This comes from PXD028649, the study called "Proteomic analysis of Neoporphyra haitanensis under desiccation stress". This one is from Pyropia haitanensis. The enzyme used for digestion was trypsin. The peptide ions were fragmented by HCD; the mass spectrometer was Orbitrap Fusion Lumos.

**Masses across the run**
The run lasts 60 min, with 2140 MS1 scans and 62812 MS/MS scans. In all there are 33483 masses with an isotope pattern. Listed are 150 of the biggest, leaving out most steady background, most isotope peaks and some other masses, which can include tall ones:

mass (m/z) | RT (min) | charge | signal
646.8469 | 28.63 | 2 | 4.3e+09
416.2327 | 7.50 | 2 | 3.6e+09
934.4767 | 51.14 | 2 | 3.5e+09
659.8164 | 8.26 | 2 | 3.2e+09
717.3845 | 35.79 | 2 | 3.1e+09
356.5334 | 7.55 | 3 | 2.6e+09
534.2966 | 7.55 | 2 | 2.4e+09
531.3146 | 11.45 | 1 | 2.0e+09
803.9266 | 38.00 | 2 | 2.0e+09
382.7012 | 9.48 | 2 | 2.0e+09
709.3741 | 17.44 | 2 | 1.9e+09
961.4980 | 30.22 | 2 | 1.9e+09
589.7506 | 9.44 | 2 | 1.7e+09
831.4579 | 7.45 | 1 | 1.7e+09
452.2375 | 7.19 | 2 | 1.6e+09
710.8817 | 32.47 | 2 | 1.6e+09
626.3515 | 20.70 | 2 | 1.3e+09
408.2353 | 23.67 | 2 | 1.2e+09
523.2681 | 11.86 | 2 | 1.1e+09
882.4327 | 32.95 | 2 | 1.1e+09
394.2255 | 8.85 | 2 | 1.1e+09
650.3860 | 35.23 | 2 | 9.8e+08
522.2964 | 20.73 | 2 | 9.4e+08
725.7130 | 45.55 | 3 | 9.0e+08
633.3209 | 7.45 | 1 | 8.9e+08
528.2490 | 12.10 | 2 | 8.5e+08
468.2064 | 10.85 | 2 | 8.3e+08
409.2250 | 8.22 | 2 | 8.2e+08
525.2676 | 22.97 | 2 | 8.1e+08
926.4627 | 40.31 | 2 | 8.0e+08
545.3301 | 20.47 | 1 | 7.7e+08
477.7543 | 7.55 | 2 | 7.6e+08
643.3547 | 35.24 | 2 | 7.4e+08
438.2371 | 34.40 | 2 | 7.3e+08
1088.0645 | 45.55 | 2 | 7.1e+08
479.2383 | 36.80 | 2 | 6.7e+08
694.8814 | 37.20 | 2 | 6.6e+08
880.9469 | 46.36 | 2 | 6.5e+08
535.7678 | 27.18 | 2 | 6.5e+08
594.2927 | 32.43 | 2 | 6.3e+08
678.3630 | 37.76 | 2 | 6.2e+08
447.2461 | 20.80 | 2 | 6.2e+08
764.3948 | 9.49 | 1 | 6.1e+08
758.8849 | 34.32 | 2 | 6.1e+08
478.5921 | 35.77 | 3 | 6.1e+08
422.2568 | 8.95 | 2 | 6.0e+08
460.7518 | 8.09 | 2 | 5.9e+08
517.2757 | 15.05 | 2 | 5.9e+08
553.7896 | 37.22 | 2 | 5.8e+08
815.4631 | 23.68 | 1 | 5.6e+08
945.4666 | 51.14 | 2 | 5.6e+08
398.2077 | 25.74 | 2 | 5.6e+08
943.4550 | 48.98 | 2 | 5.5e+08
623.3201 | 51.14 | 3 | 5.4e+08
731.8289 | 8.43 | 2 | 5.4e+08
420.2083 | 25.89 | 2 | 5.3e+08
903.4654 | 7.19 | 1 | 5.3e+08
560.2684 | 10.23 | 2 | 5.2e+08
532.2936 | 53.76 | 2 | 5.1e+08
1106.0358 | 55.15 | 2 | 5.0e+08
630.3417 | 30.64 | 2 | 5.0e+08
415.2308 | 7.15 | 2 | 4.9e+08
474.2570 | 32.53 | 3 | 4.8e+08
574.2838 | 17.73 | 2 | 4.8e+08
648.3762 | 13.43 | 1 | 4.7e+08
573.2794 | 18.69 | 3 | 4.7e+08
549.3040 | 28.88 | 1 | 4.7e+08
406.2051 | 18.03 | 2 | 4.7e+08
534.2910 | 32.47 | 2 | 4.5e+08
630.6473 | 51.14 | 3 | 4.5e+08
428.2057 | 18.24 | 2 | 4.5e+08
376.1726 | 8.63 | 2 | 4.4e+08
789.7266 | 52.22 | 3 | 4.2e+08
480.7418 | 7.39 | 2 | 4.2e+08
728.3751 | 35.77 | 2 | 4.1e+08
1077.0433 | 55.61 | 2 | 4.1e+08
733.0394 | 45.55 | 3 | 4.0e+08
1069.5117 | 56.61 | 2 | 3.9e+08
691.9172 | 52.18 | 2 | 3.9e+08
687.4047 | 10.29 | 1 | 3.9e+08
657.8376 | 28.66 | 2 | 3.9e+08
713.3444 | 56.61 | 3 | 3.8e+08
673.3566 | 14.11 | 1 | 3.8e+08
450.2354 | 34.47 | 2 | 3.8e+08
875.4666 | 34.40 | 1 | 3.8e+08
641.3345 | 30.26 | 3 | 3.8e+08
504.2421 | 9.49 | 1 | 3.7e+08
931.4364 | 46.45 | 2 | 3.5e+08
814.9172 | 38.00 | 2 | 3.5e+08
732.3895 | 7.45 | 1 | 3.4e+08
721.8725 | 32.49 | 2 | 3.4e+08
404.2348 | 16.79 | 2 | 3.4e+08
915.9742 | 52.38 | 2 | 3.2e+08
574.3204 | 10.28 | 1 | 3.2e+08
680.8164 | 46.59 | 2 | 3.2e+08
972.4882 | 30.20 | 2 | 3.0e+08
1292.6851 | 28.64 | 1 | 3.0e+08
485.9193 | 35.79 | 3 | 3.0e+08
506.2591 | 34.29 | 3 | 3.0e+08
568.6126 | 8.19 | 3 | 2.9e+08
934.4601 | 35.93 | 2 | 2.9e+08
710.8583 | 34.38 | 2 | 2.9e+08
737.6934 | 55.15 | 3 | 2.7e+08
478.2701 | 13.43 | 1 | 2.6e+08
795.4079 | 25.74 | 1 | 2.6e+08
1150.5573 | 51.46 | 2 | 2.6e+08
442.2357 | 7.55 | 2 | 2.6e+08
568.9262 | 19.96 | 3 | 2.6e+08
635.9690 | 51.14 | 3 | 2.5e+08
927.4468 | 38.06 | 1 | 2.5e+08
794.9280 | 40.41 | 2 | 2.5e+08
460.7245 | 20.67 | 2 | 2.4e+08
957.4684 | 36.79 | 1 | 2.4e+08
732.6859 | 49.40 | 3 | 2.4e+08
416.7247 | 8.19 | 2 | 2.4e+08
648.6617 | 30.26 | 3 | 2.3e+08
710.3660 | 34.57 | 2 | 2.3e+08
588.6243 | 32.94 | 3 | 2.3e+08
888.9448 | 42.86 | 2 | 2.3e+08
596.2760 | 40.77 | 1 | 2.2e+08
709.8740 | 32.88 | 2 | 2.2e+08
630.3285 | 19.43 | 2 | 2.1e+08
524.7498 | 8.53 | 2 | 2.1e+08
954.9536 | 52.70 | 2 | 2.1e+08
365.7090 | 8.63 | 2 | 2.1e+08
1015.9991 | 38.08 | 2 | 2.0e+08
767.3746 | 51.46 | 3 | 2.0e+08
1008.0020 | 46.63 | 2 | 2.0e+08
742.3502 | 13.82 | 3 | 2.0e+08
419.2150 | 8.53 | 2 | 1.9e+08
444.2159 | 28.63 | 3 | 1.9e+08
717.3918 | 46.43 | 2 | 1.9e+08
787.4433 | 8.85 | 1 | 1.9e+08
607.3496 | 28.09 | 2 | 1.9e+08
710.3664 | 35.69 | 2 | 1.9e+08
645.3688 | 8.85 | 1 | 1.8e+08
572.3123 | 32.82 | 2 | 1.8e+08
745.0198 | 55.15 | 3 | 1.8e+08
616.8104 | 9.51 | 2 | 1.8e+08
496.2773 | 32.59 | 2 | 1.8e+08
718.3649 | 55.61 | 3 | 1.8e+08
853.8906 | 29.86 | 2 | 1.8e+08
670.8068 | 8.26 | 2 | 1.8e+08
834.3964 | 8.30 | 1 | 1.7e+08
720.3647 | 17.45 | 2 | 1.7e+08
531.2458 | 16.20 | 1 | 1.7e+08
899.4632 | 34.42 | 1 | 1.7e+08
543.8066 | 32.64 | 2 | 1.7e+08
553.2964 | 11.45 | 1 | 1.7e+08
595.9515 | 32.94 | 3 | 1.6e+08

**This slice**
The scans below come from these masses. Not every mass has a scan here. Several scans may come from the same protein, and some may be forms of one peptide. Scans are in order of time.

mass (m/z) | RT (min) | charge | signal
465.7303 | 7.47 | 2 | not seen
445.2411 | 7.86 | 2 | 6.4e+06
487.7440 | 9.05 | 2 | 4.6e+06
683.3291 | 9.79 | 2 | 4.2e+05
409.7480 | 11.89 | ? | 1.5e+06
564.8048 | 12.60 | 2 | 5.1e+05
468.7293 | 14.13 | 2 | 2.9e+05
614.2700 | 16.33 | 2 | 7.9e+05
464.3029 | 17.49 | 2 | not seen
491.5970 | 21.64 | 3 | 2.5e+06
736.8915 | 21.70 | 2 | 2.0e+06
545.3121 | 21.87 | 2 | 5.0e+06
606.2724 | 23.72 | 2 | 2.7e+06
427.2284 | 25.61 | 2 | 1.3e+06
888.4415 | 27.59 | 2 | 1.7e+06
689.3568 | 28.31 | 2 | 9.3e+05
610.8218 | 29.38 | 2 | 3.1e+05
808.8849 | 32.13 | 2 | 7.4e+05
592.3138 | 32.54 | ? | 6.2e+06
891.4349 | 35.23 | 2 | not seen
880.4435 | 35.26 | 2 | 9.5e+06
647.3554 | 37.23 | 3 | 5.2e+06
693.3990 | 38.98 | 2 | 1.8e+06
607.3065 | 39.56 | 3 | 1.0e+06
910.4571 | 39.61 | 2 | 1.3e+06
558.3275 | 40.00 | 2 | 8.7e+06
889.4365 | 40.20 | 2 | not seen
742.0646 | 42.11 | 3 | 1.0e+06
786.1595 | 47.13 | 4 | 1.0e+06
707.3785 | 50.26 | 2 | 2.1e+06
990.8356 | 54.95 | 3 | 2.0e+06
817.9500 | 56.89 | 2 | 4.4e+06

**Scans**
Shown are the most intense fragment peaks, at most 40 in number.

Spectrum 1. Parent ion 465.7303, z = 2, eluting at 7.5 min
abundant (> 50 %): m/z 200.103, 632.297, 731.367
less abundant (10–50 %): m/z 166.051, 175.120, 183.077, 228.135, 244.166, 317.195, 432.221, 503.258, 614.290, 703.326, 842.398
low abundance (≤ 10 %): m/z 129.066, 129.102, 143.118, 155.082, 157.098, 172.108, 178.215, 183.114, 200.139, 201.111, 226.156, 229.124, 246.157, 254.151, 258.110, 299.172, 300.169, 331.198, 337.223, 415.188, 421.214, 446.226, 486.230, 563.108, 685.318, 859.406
Peaks accounted for:
244.166 y(2) +PK
331.198 y(3) +S
446.226 y(4) +D
632.297 y(6) +GE
703.326 y(7) +A
129.066 b(2) +AG
228.135 b(3) +V
299.172 b(4) +A
129.102 y(1)-H2O
226.156 y(2)-H2O
685.318 y(7)-H2O
842.398 y(9)-NH3
200.139 a(3)
258.110 int AGE
Peptide: AGVAGEDSPK
Match confidence: 99%
Not ruled out: -
From: a variant or close relative of Uncharacterized protein (I4F81_003583, A0ACC3BU08, Pyropia yezoensis)

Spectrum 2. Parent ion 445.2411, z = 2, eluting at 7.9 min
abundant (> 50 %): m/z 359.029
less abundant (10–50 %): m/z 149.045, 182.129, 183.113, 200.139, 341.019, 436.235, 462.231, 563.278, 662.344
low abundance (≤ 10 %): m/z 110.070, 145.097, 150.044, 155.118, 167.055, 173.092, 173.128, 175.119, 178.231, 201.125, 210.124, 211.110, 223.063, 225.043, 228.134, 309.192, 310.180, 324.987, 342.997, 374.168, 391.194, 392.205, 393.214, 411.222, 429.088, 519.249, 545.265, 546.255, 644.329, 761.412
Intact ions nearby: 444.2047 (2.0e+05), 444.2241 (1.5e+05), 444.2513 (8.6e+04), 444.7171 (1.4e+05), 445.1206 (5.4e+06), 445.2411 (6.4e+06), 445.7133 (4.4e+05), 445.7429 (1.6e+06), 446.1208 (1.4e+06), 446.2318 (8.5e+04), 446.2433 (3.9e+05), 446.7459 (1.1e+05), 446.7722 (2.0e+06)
Peaks accounted for:
175.119 y(1) +R
391.194 y(3) +SE
462.231 y(4) +A
563.278 y(5) +T
662.344 y(6) +V
761.412 y(7) +V
228.134 b(2) +QV
374.168 y(3)-NH3
545.265 y(5)-H2O
546.255 y(5)-NH3
644.329 y(6)-H2O
210.124 b(2)-H2O
211.110 b(2)-NH3
309.192 b(3)-H2O
411.222 b(4)-NH3
200.139 a(2)
436.235 p-H2O++
145.097 int TA-CO
173.092 int TA
173.128 int VT-CO
183.113 int VT-H2O
201.125 int VT
Peptide: QVVTASER
Match confidence: 99%
Not ruled out: -
From: carbonic anhydrase (A0A075WWF4, Pyropia haitanensis)

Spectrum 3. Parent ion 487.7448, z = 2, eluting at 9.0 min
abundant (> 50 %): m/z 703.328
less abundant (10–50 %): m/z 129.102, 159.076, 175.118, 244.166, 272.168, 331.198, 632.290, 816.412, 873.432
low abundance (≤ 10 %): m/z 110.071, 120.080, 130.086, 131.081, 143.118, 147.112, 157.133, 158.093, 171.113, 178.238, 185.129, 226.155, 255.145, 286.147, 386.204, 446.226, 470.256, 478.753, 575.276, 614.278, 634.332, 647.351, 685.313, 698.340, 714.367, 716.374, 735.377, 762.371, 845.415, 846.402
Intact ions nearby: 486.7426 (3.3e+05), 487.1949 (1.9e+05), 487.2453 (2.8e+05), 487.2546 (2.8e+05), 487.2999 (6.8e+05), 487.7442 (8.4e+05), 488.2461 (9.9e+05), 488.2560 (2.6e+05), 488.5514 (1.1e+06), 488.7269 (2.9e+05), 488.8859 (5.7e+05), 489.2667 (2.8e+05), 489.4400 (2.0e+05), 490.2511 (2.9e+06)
Peaks accounted for:
147.112 y(1) +K
244.166 y(2) +P
331.198 y(3) +S
446.226 y(4) +D
632.290 y(6) +GE
703.328 y(7) +A
816.412 y(8) +I
873.432 y(9) +G
159.076 b(2) +TG
129.102 y(1)-H2O
130.086 y(1)-NH3
226.155 y(2)-H2O
614.278 y(6)-H2O
685.313 y(7)-H2O
131.081 a(2)
143.118 int GI-CO
157.133 int IA-CO
171.113 int GI
185.129 int IA
Peptide: TGIAGEDSPK
Match confidence: 99%
Not ruled out: -
From: Uncharacterized protein (I4F81_003583, A0ACC3BU08, Pyropia yezoensis)

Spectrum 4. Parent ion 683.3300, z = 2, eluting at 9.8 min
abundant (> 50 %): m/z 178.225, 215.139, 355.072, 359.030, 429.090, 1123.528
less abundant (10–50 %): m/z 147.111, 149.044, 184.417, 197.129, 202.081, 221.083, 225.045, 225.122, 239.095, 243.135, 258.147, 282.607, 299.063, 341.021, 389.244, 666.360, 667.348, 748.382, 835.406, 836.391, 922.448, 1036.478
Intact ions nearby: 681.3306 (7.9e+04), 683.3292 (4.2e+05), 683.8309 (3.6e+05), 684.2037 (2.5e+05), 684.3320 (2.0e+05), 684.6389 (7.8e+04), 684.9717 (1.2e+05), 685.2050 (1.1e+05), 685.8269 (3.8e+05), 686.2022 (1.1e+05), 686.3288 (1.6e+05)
Peaks accounted for:
147.111 y(1) +K
389.244 y(3) +LE
748.382 y(7)
835.406 y(8) +S
922.448 y(9) +S
1036.478 y(10) +N
1123.528 y(11) +S
243.135 b(2) +EL
258.147 y(2)-H2O
225.122 b(2)-H2O
215.139 a(2)
202.081 int SN
Peptide: ELSNSSSNSALEK
Match confidence: 99%
Not ruled out: -
From: Uncharacterized protein (I4F81_003583, A0ACC3BU08, Pyropia yezoensis)

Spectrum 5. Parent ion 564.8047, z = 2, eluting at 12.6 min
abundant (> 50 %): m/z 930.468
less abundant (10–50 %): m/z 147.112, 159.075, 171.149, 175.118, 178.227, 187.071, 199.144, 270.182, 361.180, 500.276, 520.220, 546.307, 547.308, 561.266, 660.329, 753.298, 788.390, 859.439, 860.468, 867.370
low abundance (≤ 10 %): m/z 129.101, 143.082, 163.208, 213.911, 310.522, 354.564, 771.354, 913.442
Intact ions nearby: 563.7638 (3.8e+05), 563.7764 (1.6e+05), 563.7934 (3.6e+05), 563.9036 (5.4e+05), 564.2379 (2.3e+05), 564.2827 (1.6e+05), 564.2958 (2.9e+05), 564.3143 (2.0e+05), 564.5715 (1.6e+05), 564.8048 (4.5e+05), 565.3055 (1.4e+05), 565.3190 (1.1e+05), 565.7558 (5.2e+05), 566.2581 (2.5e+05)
Peaks accounted for:
175.118 y(1) +R
361.180 y(3) +AD
561.266 y(5) +AE
660.329 y(6) +V
788.390 y(7) +Q
859.439 y(8) +A
930.468 y(9) +A
199.144 b(2) +VV
270.182 b(3) +A
771.354 y(7)-NH3
913.442 y(9)-NH3
171.149 a(2)
143.082 int AA
159.075 int AD-CO
187.071 int AD
Peptide: VVAAQVAEADR
Match confidence: 99%
Not ruled out: -
From: Uncharacterized protein (I4F81_010285, A0ACC3CCT2, Pyropia yezoensis)

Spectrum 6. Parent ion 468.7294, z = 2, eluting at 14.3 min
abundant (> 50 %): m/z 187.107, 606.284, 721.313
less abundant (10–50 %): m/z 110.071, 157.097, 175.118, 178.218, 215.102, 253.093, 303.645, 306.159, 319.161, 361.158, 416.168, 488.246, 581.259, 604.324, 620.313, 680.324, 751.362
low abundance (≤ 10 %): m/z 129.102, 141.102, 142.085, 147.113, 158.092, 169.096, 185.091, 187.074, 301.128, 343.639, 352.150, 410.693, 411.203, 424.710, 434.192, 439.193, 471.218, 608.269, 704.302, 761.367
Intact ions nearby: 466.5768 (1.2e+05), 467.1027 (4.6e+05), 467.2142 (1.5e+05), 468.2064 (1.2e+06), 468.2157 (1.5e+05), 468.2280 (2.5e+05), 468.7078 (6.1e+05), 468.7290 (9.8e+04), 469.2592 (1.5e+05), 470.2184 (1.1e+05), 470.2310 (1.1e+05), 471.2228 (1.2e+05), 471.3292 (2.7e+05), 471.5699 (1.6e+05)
Peaks accounted for:
147.113 y(1) +K
319.161 y(3) +GD
581.259 y(5) +FD
680.324 y(6) +V
751.362 y(7) +A
424.710 y(8)++ +P
185.091 b(2) +SP
129.102 y(1)-H2O
157.097 a(2)
Peptide: SPAVFDGDK isolated at M+1
Match confidence: 99%
Not ruled out: -
From: Uncharacterized protein (I4F81_003858, A0ACC3BTB3, Pyropia yezoensis)

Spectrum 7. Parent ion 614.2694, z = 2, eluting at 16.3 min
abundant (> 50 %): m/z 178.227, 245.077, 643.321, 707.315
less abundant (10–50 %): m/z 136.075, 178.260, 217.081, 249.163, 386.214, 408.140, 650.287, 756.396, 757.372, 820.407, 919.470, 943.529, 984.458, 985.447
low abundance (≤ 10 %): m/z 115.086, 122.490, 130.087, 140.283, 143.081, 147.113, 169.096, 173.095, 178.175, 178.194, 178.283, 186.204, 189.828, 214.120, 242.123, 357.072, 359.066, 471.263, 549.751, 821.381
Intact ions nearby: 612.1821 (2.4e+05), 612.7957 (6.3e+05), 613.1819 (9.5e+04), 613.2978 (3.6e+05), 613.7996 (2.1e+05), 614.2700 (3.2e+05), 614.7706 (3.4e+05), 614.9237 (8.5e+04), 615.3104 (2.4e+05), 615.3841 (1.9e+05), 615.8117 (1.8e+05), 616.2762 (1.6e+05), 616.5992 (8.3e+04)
Peaks accounted for:
650.287 y(6)
707.315 y(7) +G
820.407 y(8) +I
245.077 b(2) +DE
408.140 b(3) +Y
643.321 y(7)-CH4SO
756.396 y(8)-CH4SO
919.470 y(9)-CH4SO
217.081 a(2)
115.086 int AA-CO
143.081 int AA
136.075 immonium Y
Peptide: DEYIGDAAM[+15.9949]AR
Match confidence: 90%
Not ruled out: -
From: Uncharacterized protein (I4F81_003583, A0ACC3BU08, Pyropia yezoensis)

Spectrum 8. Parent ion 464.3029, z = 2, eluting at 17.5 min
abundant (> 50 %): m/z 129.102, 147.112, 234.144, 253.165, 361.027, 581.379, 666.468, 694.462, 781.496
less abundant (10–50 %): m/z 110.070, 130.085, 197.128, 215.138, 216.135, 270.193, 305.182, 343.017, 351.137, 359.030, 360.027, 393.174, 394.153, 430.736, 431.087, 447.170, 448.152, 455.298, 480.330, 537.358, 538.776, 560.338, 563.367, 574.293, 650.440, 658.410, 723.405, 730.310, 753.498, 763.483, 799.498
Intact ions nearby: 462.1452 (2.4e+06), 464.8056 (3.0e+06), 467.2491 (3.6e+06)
Peaks accounted for:
147.112 y(1) +K
234.144 y(2) +S
658.410 y(6)
270.193 b(2) +LR
480.330 b(4) +PL
581.379 b(5) +T
694.462 b(6) +L
781.496 b(7) +S
129.102 y(1)-H2O
130.085 y(1)-NH3
216.135 y(2)-H2O
253.165 b(2)-NH3
563.367 b(5)-H2O
763.483 b(7)-H2O
666.468 a(6)
753.498 a(7)
455.298 p-H2O++
197.128 int LT-H2O
215.138 int LT
Peptide: LRPLTLSK
Match confidence: 99%
Not ruled out: -
From: Uncharacterized protein (I4F81_007664, A0ACC3C486, Pyropia yezoensis)

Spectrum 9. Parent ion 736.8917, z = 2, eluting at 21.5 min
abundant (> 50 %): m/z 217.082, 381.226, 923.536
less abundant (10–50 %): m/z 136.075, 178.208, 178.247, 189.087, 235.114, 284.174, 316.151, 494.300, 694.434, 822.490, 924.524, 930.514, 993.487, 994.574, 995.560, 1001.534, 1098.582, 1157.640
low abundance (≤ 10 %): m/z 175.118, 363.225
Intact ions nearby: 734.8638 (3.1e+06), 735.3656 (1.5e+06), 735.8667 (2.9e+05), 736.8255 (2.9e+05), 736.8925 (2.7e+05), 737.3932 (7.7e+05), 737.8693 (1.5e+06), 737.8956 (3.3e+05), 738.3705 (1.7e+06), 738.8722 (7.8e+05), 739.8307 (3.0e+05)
Peaks accounted for:
284.174 y(2) +HK
381.226 y(3) +P
694.434 y(6) +TVL
822.490 y(8) +GA
923.536 y(9) +T
994.574 y(10) +A
1157.640 y(11) +Y
217.082 b(2) +SE
316.151 b(3) +V
189.087 a(2)
136.075 immonium Y
Peptide: SEVYATGATVLPHK
Match confidence: 99%
Not ruled out: -
From: Uncharacterized protein (I4F81_007664, A0ACC3C486, Pyropia yezoensis)

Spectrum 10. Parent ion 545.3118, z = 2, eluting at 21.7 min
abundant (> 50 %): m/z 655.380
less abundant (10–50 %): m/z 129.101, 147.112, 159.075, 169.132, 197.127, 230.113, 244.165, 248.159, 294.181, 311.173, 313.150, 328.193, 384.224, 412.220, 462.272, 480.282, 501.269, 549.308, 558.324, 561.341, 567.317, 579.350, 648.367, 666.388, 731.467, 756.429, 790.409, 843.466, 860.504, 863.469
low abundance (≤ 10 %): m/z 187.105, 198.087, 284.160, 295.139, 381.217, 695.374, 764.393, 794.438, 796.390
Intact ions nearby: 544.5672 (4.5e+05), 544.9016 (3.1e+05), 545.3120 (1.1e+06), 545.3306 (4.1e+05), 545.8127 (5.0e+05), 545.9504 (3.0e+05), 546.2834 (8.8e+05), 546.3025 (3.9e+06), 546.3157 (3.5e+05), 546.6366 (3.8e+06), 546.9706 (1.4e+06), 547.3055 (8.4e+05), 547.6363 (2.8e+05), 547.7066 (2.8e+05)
Peaks accounted for:
147.112 y(1) +K
248.159 y(2) +T
731.467 y(7)
860.504 y(8) +E
159.075 b(2) +TG
230.113 b(3) +A
129.101 y(1)-H2O
843.466 y(8)-NH3
Peptide: TGAEGTLLVTK
Match confidence: 99%
Not ruled out: -
From: Uncharacterized protein (I4F81_007664, A0ACC3C486, Pyropia yezoensis)
Looks chimeric with: VPPVSVSQSTPTNVPK/3 at m/z 546.30, with b(2) 197.127, y(2) 244.165, b(3) 294.181, b(5) 480.282, y(5) 558.324, b(6) 579.350, b(8) 794.438

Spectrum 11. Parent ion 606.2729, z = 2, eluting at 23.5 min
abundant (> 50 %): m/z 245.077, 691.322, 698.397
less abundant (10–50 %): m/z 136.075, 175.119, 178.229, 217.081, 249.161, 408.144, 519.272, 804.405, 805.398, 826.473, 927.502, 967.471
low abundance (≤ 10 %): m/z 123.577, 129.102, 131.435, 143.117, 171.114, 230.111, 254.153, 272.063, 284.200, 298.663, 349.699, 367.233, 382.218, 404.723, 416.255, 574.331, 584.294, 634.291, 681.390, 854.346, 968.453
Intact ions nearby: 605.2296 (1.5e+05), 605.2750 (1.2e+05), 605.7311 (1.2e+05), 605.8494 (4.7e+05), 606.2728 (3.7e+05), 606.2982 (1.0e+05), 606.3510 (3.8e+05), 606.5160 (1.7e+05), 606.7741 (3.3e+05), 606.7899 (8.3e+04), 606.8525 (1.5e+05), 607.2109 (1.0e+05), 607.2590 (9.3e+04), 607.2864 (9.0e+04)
Relative to scan 7, the neutral mass is about 15.99 Da lighter. Recurring here: that scan's b(2) and b(3). Moved by the same mass: that scan's y(6) to 634.291, y(7) to 691.322, y(8) to 804.405.
Peaks accounted for:
175.119 y(1) +R
519.272 y(5)
634.291 y(6) +D
691.322 y(7) +G
804.405 y(8) +I
967.471 y(9) +Y
245.077 b(2) +DE
408.144 b(3) +Y
217.081 a(2)
143.117 int IG-CO
171.114 int IG
136.075 immonium Y
Peptide: DEYIGDAAMAR
Match confidence: 99%
Not ruled out: -
From: Uncharacterized protein (I4F81_003583, A0ACC3BU08, Pyropia yezoensis)

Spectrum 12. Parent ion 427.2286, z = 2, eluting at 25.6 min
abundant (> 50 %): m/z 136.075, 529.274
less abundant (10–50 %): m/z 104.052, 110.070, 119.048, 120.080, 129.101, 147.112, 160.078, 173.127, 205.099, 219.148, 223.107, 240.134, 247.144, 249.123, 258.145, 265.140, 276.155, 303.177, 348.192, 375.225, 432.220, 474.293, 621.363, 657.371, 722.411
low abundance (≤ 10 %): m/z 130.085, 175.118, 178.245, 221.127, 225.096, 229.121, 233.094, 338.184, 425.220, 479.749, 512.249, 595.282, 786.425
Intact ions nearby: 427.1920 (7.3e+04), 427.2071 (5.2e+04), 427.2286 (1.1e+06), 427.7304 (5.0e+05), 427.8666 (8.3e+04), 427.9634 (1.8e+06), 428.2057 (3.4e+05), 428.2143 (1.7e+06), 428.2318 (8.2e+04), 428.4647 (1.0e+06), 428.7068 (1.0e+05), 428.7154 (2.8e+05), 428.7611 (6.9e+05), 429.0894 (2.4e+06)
Peaks accounted for:
147.112 y(1) +K
276.155 y(2) +E
375.225 y(3) +V
474.293 y(4) +V
621.363 y(5) +F
722.411 y(6) +T
233.094 b(2) +MT
129.101 y(1)-H2O
130.085 y(1)-NH3
258.145 y(2)-H2O
205.099 a(2)
348.192 int TFV
104.052 immonium M
120.080 immonium F
Peptide: MTFVVEK
Match confidence: 99%
Not ruled out: -
From: Uncharacterized protein (I4F81_001143, A0ACC3BKU8, Pyropia yezoensis)
Looks chimeric with: YSLHSYATEKPEGAR/4 at m/z 427.96, with y(1) 175.118, y(3) 303.177, y(4) 432.220, y(5) 529.274, y(6) 657.371

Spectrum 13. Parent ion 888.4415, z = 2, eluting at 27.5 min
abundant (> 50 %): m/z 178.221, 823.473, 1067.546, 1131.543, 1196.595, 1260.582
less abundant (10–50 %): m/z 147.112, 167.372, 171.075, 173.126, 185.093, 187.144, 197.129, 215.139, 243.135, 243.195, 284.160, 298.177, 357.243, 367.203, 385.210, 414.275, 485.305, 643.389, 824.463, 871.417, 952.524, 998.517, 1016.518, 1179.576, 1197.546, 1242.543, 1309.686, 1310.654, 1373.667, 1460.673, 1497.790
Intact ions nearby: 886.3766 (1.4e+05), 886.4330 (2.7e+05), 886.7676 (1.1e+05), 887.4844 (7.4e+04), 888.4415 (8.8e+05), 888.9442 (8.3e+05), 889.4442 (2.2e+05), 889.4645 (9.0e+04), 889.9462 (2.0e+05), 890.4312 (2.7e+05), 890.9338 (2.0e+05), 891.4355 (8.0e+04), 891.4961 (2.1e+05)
Peaks accounted for:
147.112 y(1) +K
357.243 y(3) +PL
414.275 y(4) +G
485.305 y(5) +A
643.389 y(7) +GT
1016.518 y(10) +EPM[+15.9949]
1131.543 y(11) +D
1260.582 y(12) +E
1373.667 y(13) +L
1460.673 y(14) +S
215.139 b(2) +IT
823.473 y(9)-CH4SO
998.517 y(10)-H2O
1067.546 y(11)-CH4SO
1242.543 y(12)-H2O
197.129 b(2)-H2O
298.177 b(3)-H2O
385.210 b(4)-H2O
871.417 b(8)-H2O
187.144 a(2)
243.135 int LE
Peptide: ITTSLEDEPM[+15.9949]GTAGPLK
Match confidence: 99%
Not ruled out: -
From: Uncharacterized protein (I4F81_007664, A0ACC3C486, Pyropia yezoensis)

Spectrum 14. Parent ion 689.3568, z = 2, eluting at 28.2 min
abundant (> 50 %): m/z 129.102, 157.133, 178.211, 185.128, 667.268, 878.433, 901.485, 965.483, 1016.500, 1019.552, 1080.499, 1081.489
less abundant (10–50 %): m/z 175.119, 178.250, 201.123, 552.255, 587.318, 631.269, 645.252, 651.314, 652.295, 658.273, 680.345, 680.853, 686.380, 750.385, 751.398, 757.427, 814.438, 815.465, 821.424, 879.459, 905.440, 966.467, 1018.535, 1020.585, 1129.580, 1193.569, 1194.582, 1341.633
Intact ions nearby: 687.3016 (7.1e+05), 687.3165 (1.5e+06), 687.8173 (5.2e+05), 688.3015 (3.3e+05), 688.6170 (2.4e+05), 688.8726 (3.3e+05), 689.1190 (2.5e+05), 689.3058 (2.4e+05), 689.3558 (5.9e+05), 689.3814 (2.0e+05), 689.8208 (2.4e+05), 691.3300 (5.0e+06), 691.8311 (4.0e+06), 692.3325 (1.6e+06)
Peaks accounted for:
175.119 y(1) +R
552.255 y(4) +M[+15.9949]TE
651.314 y(5) +V
750.385 y(6) +V
821.424 y(7) +A
878.433 y(8) +G
965.483 y(9) +S
1080.499 y(10) +D
1193.569 y(11) +L
185.128 b(2) +AL
587.318 y(5)-CH4SO
686.380 y(6)-CH4SO
757.427 y(7)-CH4SO
814.438 y(8)-CH4SO
1016.500 y(10)-CH4SO
1129.580 y(11)-CH4SO
157.133 a(2)
680.345 p-H2O++
680.853 p-NH3++
1194.582 y(11) isotope
Peptide: ALLDSGAVVM[+15.9949]TER
Match confidence: 99%
Not ruled out: -
From: carbonic anhydrase (A0A075WWF4, Pyropia haitanensis)

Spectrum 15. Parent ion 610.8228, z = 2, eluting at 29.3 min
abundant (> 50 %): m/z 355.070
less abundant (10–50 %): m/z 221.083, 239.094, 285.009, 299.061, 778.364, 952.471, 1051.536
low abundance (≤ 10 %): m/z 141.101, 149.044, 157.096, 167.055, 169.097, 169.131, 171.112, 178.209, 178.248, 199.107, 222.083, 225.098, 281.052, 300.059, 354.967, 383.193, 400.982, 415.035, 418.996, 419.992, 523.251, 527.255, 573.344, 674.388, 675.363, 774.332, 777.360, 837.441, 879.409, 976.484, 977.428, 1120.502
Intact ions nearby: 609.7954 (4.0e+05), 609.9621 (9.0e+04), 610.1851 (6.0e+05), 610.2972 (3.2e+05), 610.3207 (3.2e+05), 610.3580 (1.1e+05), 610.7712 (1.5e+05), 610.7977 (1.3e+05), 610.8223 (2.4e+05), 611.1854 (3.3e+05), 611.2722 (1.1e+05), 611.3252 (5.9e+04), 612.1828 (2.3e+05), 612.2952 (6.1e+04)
Peaks accounted for:
573.344 y(5)
674.388 y(6) +T
837.441 y(7) +Y
952.471 y(8) +D
1051.536 y(9) +V
169.097 b(2) +AP
383.193 b(4) +VD
141.101 a(2)
Peptide: APVDYTGELVR isolated at M+1
Match confidence: 99%
Not ruled out: -
From: Uncharacterized protein (I4F81_006006, A0ACC3C0D2, Pyropia yezoensis)

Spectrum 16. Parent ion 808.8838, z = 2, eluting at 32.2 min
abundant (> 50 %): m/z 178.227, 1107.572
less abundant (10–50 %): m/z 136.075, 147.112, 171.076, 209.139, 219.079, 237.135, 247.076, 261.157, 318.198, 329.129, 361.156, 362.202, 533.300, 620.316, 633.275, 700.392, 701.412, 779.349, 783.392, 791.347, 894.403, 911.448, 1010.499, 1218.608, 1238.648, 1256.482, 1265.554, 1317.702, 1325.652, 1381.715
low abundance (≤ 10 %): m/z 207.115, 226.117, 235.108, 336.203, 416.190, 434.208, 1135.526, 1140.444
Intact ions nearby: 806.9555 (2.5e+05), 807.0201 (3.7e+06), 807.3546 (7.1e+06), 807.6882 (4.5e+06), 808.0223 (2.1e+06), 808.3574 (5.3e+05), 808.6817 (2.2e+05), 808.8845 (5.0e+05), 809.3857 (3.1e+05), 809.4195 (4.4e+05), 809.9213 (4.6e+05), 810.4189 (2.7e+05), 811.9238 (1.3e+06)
Peaks accounted for:
147.112 y(1) +K
533.300 y(5)
620.316 y(6) +S
783.392 y(7) +Y
911.448 y(8) +Q
1010.499 y(9) +V
1107.572 y(10) +P
1325.652 y(12) +SM
894.403 y(8)-NH3
361.156 b(4)-H2O
136.075 immonium Y
Peptide: AGYSMPVQYSSEGIK
Match confidence: 99%
Not ruled out: -
From: Uncharacterized protein (I4F81_001143, A0ACC3BKU8, Pyropia yezoensis)

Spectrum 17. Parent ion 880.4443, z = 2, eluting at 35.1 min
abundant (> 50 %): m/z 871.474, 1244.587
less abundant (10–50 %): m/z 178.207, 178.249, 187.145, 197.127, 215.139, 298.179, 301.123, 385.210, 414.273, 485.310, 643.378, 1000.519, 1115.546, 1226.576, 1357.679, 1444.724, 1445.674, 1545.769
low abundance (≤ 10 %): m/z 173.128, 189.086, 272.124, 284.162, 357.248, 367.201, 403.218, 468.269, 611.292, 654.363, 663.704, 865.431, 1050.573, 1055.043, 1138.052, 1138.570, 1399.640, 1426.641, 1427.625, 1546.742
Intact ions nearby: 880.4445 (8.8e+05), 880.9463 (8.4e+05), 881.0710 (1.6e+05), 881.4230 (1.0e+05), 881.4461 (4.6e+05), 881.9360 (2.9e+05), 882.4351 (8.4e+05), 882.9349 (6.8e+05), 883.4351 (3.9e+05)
Relative to scan 13, the neutral mass is about 15.99 Da lighter. Recurring here: that scan's b(2), y(3), y(4), y(5) and y(7). Shifted by that mass: that scan's y(10) to 1000.519, y(11) to 1115.546, y(12) to 1244.587, y(13) to 1357.679.
Peaks accounted for:
357.248 y(3) +PLK
414.273 y(4) +G
485.310 y(5) +A
643.378 y(7) +GT
871.474 y(9) +PM
1000.519 y(10) +E
1115.546 y(11) +D
1244.587 y(12) +E
1357.679 y(13) +L
1444.724 y(14) +S
1545.769 y(15) +T
215.139 b(2) +IT
403.218 b(4) +TS
1226.576 y(12)-H2O
197.127 b(2)-H2O
298.179 b(3)-H2O
385.210 b(4)-H2O
187.145 a(2)
Peptide: ITTSLEDEPMGTAGPLK
Match confidence: 99%
Not ruled out: -
From: Uncharacterized protein (I4F81_007664, A0ACC3C486, Pyropia yezoensis)

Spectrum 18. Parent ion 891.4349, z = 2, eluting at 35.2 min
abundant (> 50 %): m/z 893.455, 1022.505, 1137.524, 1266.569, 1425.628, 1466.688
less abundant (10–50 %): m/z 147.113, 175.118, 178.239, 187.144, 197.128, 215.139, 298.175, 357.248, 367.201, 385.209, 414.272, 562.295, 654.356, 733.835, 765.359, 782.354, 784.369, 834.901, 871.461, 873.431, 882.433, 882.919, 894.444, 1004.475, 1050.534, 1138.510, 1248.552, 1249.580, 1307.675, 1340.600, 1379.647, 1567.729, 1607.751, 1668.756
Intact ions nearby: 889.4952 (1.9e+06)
Compared with scan 17, the neutral mass is about 21.98 Da heavier. Recurring here: scan 17's b(2), y(3), y(4) and y(9). Shifted by that mass: scan 17's y(11) to 1137.524, y(12) to 1266.569, y(13) to 1379.647, y(14) to 1466.688, y(15) to 1567.729.
Peaks accounted for:
147.113 y(1) +K
357.248 y(3) +PL
414.272 y(4) +G
871.461 y(9)
1137.524 y(11) +D[+21.9819]E
1266.569 y(12) +E
1379.647 y(13) +L
1466.688 y(14) +S
733.835 y(14)++
1567.729 y(15) +T
784.369 y(15)++
1668.756 y(16) +T
834.901 y(16)++
215.139 b(2) +IT
782.354 b(7)
1425.628 b(14)
1248.552 y(12)-H2O
197.128 b(2)-H2O
298.175 b(3)-H2O
385.209 b(4)-H2O
187.144 a(2)
882.433 p-H2O++
882.919 p-NH3++
Peptide: ITTSLEDEPMGTAGPLK plus a sodium ion in place of a proton (+21.982 Da), site not determined
Match confidence: 90%
Not ruled out: -
From: Uncharacterized protein (I4F81_007664, A0ACC3C486, Pyropia yezoensis)

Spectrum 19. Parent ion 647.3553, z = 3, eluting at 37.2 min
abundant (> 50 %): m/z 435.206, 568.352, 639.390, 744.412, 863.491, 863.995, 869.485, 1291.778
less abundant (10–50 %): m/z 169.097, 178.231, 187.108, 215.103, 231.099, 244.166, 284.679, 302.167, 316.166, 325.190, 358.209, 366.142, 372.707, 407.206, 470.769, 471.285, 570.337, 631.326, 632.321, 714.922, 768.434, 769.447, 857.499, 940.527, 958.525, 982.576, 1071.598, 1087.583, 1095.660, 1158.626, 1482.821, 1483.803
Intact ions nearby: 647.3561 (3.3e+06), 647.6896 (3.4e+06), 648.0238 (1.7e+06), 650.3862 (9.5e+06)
Peaks accounted for:
244.166 y(2) +PK
358.209 y(3) +N
568.352 y(5) +PL
284.679 y(5)++
639.390 y(6) +A
768.434 y(7) +E
869.485 y(8) +T
982.576 y(9) +L
1095.660 y(10) +L
1291.778 y(12) +PV
714.922 y(13)++ +H
863.491 y(16)++ +PAE
215.103 b(2) +VD
958.525 b(9)
1071.598 b(10) +L
187.108 a(2)
231.099 int TE
325.190 int PLN
435.206 int PAEH
631.326 int PAEHPV
863.995 y(16)++ isotope
Peptide: VDPAEHPVLLTEAPLNPK
Match confidence: 99%
Not ruled out: -
From: Uncharacterized protein (I4F81_003583, A0ACC3BU08, Pyropia yezoensis)

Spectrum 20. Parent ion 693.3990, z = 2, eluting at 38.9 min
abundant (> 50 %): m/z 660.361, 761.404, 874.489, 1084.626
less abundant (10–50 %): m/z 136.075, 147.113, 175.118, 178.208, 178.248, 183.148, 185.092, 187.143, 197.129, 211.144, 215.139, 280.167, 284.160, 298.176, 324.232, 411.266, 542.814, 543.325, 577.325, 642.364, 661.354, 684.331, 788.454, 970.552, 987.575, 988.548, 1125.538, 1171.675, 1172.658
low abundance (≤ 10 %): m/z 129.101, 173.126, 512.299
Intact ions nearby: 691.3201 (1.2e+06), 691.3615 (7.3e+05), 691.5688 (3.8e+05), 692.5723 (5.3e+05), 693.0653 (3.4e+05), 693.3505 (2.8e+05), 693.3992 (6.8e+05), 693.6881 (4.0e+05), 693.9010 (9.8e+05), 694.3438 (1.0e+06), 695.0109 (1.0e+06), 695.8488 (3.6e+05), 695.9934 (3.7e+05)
Peaks accounted for:
147.113 y(1) +K
660.361 y(6)
761.404 y(7) +T
874.489 y(8) +L
987.575 y(9) +L
1084.626 y(10) +P
542.814 y(10)++
215.139 b(2) +LT
129.101 y(1)-H2O
970.552 y(9)-NH3
577.325 y(11)-H2O++
197.129 b(2)-H2O
284.160 b(3)-H2O
187.143 a(2)
183.148 int PL-CO
185.092 int SP
211.144 int PL
280.167 int SPL-H2O
298.176 int SPL
Peptide: LTSPLLTPSSIEK
Match confidence: 99%
Not ruled out: -
From: Uncharacterized protein (I4F81_011507, A0ACC3CFN5, Pyropia yezoensis)

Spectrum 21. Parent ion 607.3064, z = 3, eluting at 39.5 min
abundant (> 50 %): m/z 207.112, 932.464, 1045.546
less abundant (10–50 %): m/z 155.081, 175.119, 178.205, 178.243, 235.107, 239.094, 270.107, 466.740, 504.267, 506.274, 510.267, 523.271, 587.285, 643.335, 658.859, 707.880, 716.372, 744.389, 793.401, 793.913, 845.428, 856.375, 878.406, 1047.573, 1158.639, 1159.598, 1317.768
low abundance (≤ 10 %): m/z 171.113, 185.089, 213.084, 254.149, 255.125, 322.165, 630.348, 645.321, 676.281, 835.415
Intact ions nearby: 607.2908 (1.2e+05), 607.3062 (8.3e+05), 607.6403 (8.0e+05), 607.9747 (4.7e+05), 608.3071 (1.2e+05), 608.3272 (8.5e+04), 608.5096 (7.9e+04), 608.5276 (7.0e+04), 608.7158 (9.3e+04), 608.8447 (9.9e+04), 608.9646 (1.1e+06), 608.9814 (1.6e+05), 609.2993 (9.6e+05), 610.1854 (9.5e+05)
Peaks accounted for:
175.119 y(1) +R
506.274 y(4) +SML
643.335 y(5) +H
322.165 y(5)++
744.389 y(6) +T
845.428 y(7) +T
932.464 y(8) +S
466.740 y(8)++
1045.546 y(9) +L
523.271 y(9)++
1158.639 y(10) +L
630.348 y(11)++ +T
658.859 y(12)++ +G
716.372 y(13)++ +D
510.267 y(14)+++ +P
793.401 y(15)++ +G
235.107 b(2) +AY
207.112 a(2)
155.081 int GP
270.107 int GPD
Peptide: AYGPDGTLLSTTHSMLR
Match confidence: 99%
Not ruled out: -
From: Uncharacterized protein (I4F81_001071, A0ACC3BKH0, Pyropia yezoensis)

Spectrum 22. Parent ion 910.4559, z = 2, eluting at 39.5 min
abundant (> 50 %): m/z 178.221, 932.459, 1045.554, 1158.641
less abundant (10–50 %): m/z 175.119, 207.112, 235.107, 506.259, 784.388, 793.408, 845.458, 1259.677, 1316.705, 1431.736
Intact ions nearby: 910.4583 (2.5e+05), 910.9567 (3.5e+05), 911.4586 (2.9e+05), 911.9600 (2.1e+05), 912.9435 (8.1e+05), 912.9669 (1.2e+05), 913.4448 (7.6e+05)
The same neutral mass as scan 21, at another charge and at about the same time. Recurring here: scan 21's b(2), y(1), y(8), y(9), y(10) and y(15)++.
Peaks accounted for:
175.119 y(1) +R
932.459 y(8)
1045.554 y(9) +L
1158.641 y(10) +L
1259.677 y(11) +T
1316.705 y(12) +G
1431.736 y(13) +D
793.408 y(15)++ +GP
235.107 b(2) +AY
784.388 y(15)-H2O++
207.112 a(2)
Peptide: AYGPDGTLLSTTHSMLR
Match confidence: 99%
Not ruled out: -
From: Uncharacterized protein (I4F81_001071, A0ACC3BKH0, Pyropia yezoensis)

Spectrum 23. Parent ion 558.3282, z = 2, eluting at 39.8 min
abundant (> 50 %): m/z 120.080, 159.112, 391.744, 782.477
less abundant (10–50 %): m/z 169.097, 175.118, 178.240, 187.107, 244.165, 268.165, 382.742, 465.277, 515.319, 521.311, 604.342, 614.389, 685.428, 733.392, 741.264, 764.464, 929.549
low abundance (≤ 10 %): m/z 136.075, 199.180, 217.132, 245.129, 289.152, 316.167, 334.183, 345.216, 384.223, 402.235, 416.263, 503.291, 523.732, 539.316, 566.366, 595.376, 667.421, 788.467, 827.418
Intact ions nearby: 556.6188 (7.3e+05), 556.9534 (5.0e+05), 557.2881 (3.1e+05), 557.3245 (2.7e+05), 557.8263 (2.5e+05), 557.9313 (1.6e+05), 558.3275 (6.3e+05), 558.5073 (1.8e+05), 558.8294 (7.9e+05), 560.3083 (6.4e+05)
Peaks accounted for:
244.165 y(2) +PK
345.216 y(3) +T
402.235 y(4) +G
515.319 y(5) +I
614.389 y(6) +V
685.428 y(7) +A
782.477 y(8) +P
391.744 y(8)++
929.549 y(9) +F
465.277 y(9)++
187.107 b(2) +SV
384.223 y(4)-H2O
667.421 y(7)-H2O
764.464 y(8)-H2O
382.742 y(8)-H2O++
169.097 b(2)-H2O
316.167 b(3)-H2O
159.112 a(2)
217.132 int FP-CO
245.129 int FP
268.165 int PAV
539.316 int PAVIGT
120.080 immonium F
Peptide: SVFPAVIGTPK
Match confidence: 99%
Not ruled out: -
From: Uncharacterized protein (I4F81_003583, A0ACC3BU08, Pyropia yezoensis)

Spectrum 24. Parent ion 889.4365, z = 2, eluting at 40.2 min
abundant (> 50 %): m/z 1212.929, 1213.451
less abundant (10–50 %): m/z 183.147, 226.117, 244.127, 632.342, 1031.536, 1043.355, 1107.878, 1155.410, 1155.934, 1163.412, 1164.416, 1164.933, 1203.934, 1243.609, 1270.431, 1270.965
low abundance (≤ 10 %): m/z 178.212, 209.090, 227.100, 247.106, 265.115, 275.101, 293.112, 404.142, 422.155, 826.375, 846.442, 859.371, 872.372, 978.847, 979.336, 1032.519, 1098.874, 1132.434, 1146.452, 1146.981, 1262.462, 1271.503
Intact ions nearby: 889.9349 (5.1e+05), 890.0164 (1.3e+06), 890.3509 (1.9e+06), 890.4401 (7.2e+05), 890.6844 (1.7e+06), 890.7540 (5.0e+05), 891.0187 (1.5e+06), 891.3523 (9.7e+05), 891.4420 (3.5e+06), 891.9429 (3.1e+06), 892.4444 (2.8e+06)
Peaks accounted for:
632.342 y(6)
1031.536 y(10)
1243.609 y(12) +PD
293.112 b(2) +EY
422.155 b(3) +E
275.101 b(2)-H2O
404.142 b(3)-H2O
265.115 a(2)
Peptide: EYELPDGQTITVGAER
Match confidence: 90%
Not ruled out: -
From: Uncharacterized protein (I4F81_003583, A0ACC3BU08, Pyropia yezoensis)

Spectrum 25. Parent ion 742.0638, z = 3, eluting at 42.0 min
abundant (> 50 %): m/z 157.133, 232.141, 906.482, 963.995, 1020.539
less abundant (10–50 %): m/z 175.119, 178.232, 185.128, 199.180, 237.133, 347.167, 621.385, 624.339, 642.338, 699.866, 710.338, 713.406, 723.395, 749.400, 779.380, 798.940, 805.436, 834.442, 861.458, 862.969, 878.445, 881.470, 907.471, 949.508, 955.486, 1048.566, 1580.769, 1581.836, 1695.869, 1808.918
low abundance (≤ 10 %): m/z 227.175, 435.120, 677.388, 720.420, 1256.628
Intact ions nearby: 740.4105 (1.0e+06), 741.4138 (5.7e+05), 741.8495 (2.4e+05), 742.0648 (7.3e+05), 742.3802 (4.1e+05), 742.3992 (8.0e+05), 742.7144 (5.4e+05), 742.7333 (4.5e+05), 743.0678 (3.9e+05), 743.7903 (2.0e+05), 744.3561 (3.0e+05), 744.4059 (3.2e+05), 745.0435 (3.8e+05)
Peaks accounted for:
175.119 y(1) +R
232.141 y(2) +G
347.167 y(3) +N[+0.9840]
881.470 y(8)
699.866 y(12)++
749.400 y(13)++ +V
798.940 y(14)++ +V
862.969 y(16)++ +GA
906.482 y(17)++ +S
963.995 y(18)++ +D
1020.539 y(19)++ +L
185.128 b(2) +AL
834.442 b(16)++
955.486 y(18)-NH3++
157.133 a(2)
199.180 int LL-CO
227.175 int LL
Peptide: ALLDSGAVVMTERPVQPLN[+0.9840]GR
Match confidence: 98%
Not ruled out: -
From: carbonic anhydrase (A0A075WWF4, Pyropia haitanensis)

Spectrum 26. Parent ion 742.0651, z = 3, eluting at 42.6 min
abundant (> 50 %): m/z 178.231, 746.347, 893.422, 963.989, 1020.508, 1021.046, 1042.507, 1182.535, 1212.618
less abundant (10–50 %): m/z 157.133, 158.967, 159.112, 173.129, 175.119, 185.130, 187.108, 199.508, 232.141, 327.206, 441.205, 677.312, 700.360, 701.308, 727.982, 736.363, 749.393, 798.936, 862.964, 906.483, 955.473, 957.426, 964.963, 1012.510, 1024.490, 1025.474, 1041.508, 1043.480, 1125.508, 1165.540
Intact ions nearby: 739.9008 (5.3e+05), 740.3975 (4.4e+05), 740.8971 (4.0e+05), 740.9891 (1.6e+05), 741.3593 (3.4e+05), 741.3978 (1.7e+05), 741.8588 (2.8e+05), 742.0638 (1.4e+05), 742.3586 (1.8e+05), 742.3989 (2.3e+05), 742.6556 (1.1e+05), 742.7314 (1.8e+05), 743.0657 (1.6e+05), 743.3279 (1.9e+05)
Same precursor as scan 25. Recurring here: that scan's b(2), y(1), y(2), y(13)++, y(14)++, y(16)++, y(17)++ and y(18)++.
Peaks accounted for:
175.119 y(1) +R
232.141 y(2) +G
749.393 y(13)++
798.936 y(14)++ +V
862.964 y(16)++ +GA
906.483 y(17)++ +S
963.989 y(18)++ +D
185.130 b(2) +AL
955.473 y(18)-NH3++
157.133 a(2)
327.206 int GAVV
Peptide: ALLDSGAVVMTERPVQPLN[+0.9840]GR
Match confidence: 85%
Not ruled out: none of these - 15%
From: carbonic anhydrase (A0A075WWF4, Pyropia haitanensis)

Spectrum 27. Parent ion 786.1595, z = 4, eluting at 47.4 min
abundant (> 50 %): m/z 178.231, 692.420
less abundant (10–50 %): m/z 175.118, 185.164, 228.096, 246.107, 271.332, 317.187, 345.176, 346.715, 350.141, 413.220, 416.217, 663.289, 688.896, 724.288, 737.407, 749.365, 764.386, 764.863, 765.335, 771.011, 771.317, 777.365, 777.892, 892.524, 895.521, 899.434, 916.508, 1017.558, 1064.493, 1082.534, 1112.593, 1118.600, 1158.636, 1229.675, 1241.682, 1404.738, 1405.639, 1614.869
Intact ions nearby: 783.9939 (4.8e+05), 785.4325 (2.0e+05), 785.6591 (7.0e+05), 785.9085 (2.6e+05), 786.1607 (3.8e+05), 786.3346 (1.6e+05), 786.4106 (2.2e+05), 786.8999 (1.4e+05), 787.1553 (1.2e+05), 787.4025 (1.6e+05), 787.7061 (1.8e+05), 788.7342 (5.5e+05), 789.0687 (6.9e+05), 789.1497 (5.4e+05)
Peaks accounted for:
175.118 y(1) +R
692.420 y(6)
346.715 y(6)++
892.524 y(8) +SL
1241.682 y(11) +EGY
1404.738 y(12) +Y
1614.869 y(14) +PI
246.107 b(3) +TSG
345.176 b(4) +V
228.096 b(3)-H2O
Peptide: TSGVVIDSGDGVTHTVPIYEGYSLPHAVLR isolated at M+2
Match confidence: 90%
Not ruled out: -
From: Uncharacterized protein (I4F81_003583, A0ACC3BU08, Pyropia yezoensis)

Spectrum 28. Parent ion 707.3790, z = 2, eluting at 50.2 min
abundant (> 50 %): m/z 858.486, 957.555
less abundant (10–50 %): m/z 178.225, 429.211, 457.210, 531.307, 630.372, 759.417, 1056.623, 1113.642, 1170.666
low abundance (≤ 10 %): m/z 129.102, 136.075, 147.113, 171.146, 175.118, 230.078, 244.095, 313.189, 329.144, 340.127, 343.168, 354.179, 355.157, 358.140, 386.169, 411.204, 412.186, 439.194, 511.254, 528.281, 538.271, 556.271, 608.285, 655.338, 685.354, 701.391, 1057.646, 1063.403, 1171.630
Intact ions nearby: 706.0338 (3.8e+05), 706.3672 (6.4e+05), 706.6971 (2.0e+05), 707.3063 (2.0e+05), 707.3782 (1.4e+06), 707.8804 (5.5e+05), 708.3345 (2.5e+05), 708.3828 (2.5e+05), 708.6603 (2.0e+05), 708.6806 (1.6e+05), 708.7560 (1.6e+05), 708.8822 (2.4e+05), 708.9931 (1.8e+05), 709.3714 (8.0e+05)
Peaks accounted for:
175.118 y(1) +R
531.307 y(4) +GWL
630.372 y(5) +V
759.417 y(6) +E
858.486 y(7) +V
957.555 y(8) +V
1056.623 y(9) +V
1113.642 y(10) +G
1170.666 y(11) +G
244.095 b(3) +GAD
358.140 b(5) +GG
457.210 b(6) +V
556.271 b(7) +V
655.338 b(8) +V
340.127 b(5)-H2O
439.194 b(6)-H2O
538.271 b(7)-H2O
429.211 a(6)
528.281 a(7)
230.078 int DGG
313.189 int GGVV
329.144 int DGGV
Peptide: GADGGVVVEVGWLR
Match confidence: 99%
Not ruled out: -
From: Uncharacterized protein (I4F81_001071, A0ACC3BKH0, Pyropia yezoensis)

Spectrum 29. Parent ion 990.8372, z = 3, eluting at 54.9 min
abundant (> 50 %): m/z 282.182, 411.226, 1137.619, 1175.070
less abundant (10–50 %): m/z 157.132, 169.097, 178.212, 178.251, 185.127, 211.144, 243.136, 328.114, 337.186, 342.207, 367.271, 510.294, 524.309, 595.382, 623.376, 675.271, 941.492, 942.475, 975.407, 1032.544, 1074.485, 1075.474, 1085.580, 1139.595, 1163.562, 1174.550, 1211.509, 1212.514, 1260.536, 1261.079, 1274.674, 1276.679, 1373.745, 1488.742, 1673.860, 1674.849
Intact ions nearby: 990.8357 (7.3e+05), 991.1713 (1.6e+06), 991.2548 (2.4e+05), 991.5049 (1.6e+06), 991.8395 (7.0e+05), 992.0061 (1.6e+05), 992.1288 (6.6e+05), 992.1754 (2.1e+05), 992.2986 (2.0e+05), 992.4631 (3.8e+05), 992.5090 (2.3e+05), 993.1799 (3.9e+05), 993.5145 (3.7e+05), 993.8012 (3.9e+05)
Peaks accounted for:
941.492 y(9)
1137.619 y(11) +PV
1274.674 y(12) +H
1373.745 y(13) +V
1673.860 y(15) +WN
1174.550 y(21)++
211.144 b(2) +IP
282.182 b(3) +A
524.309 b(5) +VE[+14.0157]
623.376 b(6) +V
595.382 a(6)
328.114 int PDD
411.226 int PAVE[+14.0157]
510.294 int PAVE[+14.0157]V
Peptide: IPAVE[+14.0157]VPDDFAEWNVHPVGYATTTSIK
Match confidence: 40%
Not ruled out: none of these - 60%
From: Uncharacterized protein (I4F81_001071, A0ACC3BKH0, Pyropia yezoensis), if the peptide is right

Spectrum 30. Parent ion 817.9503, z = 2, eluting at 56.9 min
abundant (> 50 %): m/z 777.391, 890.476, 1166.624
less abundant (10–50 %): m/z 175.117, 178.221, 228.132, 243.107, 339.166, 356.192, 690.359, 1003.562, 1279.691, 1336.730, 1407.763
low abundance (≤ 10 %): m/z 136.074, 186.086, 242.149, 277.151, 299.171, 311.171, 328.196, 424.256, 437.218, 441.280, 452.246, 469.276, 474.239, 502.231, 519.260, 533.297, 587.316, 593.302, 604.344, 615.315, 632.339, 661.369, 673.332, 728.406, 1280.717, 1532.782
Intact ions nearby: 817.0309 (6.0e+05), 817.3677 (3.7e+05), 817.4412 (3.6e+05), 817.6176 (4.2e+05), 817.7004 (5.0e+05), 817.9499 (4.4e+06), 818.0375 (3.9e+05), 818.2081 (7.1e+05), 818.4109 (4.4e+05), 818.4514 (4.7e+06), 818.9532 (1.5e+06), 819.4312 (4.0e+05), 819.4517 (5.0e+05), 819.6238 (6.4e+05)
Peaks accounted for:
175.117 y(1) +R
437.218 y(3) +FD
593.302 y(5) +GV
690.359 y(6) +P
777.391 y(7) +S
890.476 y(8) +L
1003.562 y(9) +L
1166.624 y(10) +Y
1279.691 y(11) +I
1336.730 y(12) +G
1407.763 y(13) +A
228.132 b(2) +IN
299.171 b(3) +A
356.192 b(4) +G
469.276 b(5) +I
632.339 b(6) +Y
519.260 y(4)-NH3
673.332 y(6)-NH3
339.166 b(4)-NH3
452.246 b(5)-NH3
615.315 b(6)-NH3
728.406 b(7)-NH3
328.196 a(4)
441.280 a(5)
604.344 a(6)
186.086 int NA
242.149 int AGI
243.107 int NAG
136.074 immonium Y
Peptide: INAGIYLLSPGVFDR
Match confidence: 99%
Not ruled out: -
From: Uncharacterized protein (I4F81_007664, A0ACC3C486, Pyropia yezoensis)

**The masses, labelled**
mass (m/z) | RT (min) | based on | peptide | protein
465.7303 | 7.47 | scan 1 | AGVAGEDSPK | a variant or close relative of Uncharacterized protein (A0ACC3BU08)
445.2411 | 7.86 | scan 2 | QVVTASER | carbonic anhydrase (A0A075WWF4)
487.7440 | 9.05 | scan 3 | TGIAGEDSPK | Uncharacterized protein (A0ACC3BU08)
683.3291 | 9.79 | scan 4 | ELSNSSSNSALEK | Uncharacterized protein (A0ACC3BU08)
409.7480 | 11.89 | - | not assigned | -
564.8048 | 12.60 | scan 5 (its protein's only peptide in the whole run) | VVAAQVAEADR | Uncharacterized protein (A0ACC3CCT2) (rests on one peptide)
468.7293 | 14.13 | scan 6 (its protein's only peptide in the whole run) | SPAVFDGDK isolated at M+1 | Uncharacterized protein (A0ACC3BTB3) (rests on one peptide)
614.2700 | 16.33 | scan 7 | DEYIGDAAM[+15.9949]AR | Uncharacterized protein (A0ACC3BU08)
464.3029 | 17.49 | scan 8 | LRPLTLSK | Uncharacterized protein (A0ACC3C486)
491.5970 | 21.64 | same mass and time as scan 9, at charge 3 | SEVYATGATVLPHK | Uncharacterized protein (A0ACC3C486)
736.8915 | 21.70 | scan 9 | SEVYATGATVLPHK | Uncharacterized protein (A0ACC3C486)
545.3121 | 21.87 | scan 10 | TGAEGTLLVTK | Uncharacterized protein (A0ACC3C486)
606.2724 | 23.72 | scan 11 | DEYIGDAAMAR | Uncharacterized protein (A0ACC3BU08)
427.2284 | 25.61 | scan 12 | MTFVVEK | Uncharacterized protein (A0ACC3BKU8)
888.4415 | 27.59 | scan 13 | ITTSLEDEPM[+15.9949]GTAGPLK | Uncharacterized protein (A0ACC3C486)
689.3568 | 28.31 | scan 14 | ALLDSGAVVM[+15.9949]TER | carbonic anhydrase (A0A075WWF4)
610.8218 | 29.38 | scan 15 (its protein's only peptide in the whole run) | APVDYTGELVR isolated at M+1 | Uncharacterized protein (A0ACC3C0D2) (rests on one peptide)
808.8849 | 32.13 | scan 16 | AGYSMPVQYSSEGIK | Uncharacterized protein (A0ACC3BKU8)
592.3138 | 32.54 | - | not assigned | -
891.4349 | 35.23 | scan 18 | ITTSLEDEPMGTAGPLK and a sodium ion in place of a proton (+21.982 Da), position not fixed by the fragments | Uncharacterized protein (A0ACC3C486)
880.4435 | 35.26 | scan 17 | ITTSLEDEPMGTAGPLK | Uncharacterized protein (A0ACC3C486)
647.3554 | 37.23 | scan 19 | VDPAEHPVLLTEAPLNPK | Uncharacterized protein (A0ACC3BU08)
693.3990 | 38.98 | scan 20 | LTSPLLTPSSIEK | Uncharacterized protein (A0ACC3CFN5)
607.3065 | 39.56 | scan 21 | AYGPDGTLLSTTHSMLR | Uncharacterized protein (A0ACC3BKH0)
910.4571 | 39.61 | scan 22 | AYGPDGTLLSTTHSMLR | Uncharacterized protein (A0ACC3BKH0)
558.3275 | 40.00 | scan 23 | SVFPAVIGTPK | Uncharacterized protein (A0ACC3BU08)
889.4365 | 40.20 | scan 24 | EYELPDGQTITVGAER | Uncharacterized protein (A0ACC3BU08)
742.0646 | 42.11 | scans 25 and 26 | ALLDSGAVVMTERPVQPLN[+0.9840]GR | carbonic anhydrase (A0A075WWF4)
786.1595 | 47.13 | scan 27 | TSGVVIDSGDGVTHTVPIYEGYSLPHAVLR isolated at M+2 | Uncharacterized protein (A0ACC3BU08)
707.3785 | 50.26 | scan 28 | GADGGVVVEVGWLR | Uncharacterized protein (A0ACC3BKH0)
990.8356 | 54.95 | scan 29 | IPAVE[+14.0157]VPDDFAEWNVHPVGYATTTSIK (only a guess) | Uncharacterized protein (A0ACC3BKH0), if the peptide is right
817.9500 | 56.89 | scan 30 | INAGIYLLSPGVFDR | Uncharacterized protein (A0ACC3C486)

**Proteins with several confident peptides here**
- Scans 1, 3, 4, 7, 11, 19, 23, 24 and 27: 8 peptides of Uncharacterized protein (I4F81_003583, A0ACC3BU08, Pyropia yezoensis) or of its close relatives.
- Scans 2, 14, 25 and 26: 3 peptides of carbonic anhydrase (A0A075WWF4, Pyropia haitanensis). These scans cover residues 233-240 and 248-268 of its 275 residues.
- Scans 8, 9, 10, 13, 17, 18 and 30: 5 peptides of Uncharacterized protein (I4F81_007664, A0ACC3C486, Pyropia yezoensis). These scans cover residues 14-21, 75-91, 126-136, 169-183 and 332-345 of its 358 residues.
- Scans 12 and 16: 2 peptides of Uncharacterized protein (I4F81_001143, A0ACC3BKU8, Pyropia yezoensis). These scans cover residues 71-85 and 307-313 of its 391 residues.
- Scans 21, 22 and 28: 2 peptides of Uncharacterized protein (I4F81_001071, A0ACC3BKH0, Pyropia yezoensis). These scans cover residues 317-330 and 354-370 of its 373 residues. Scan 29 may belong here too.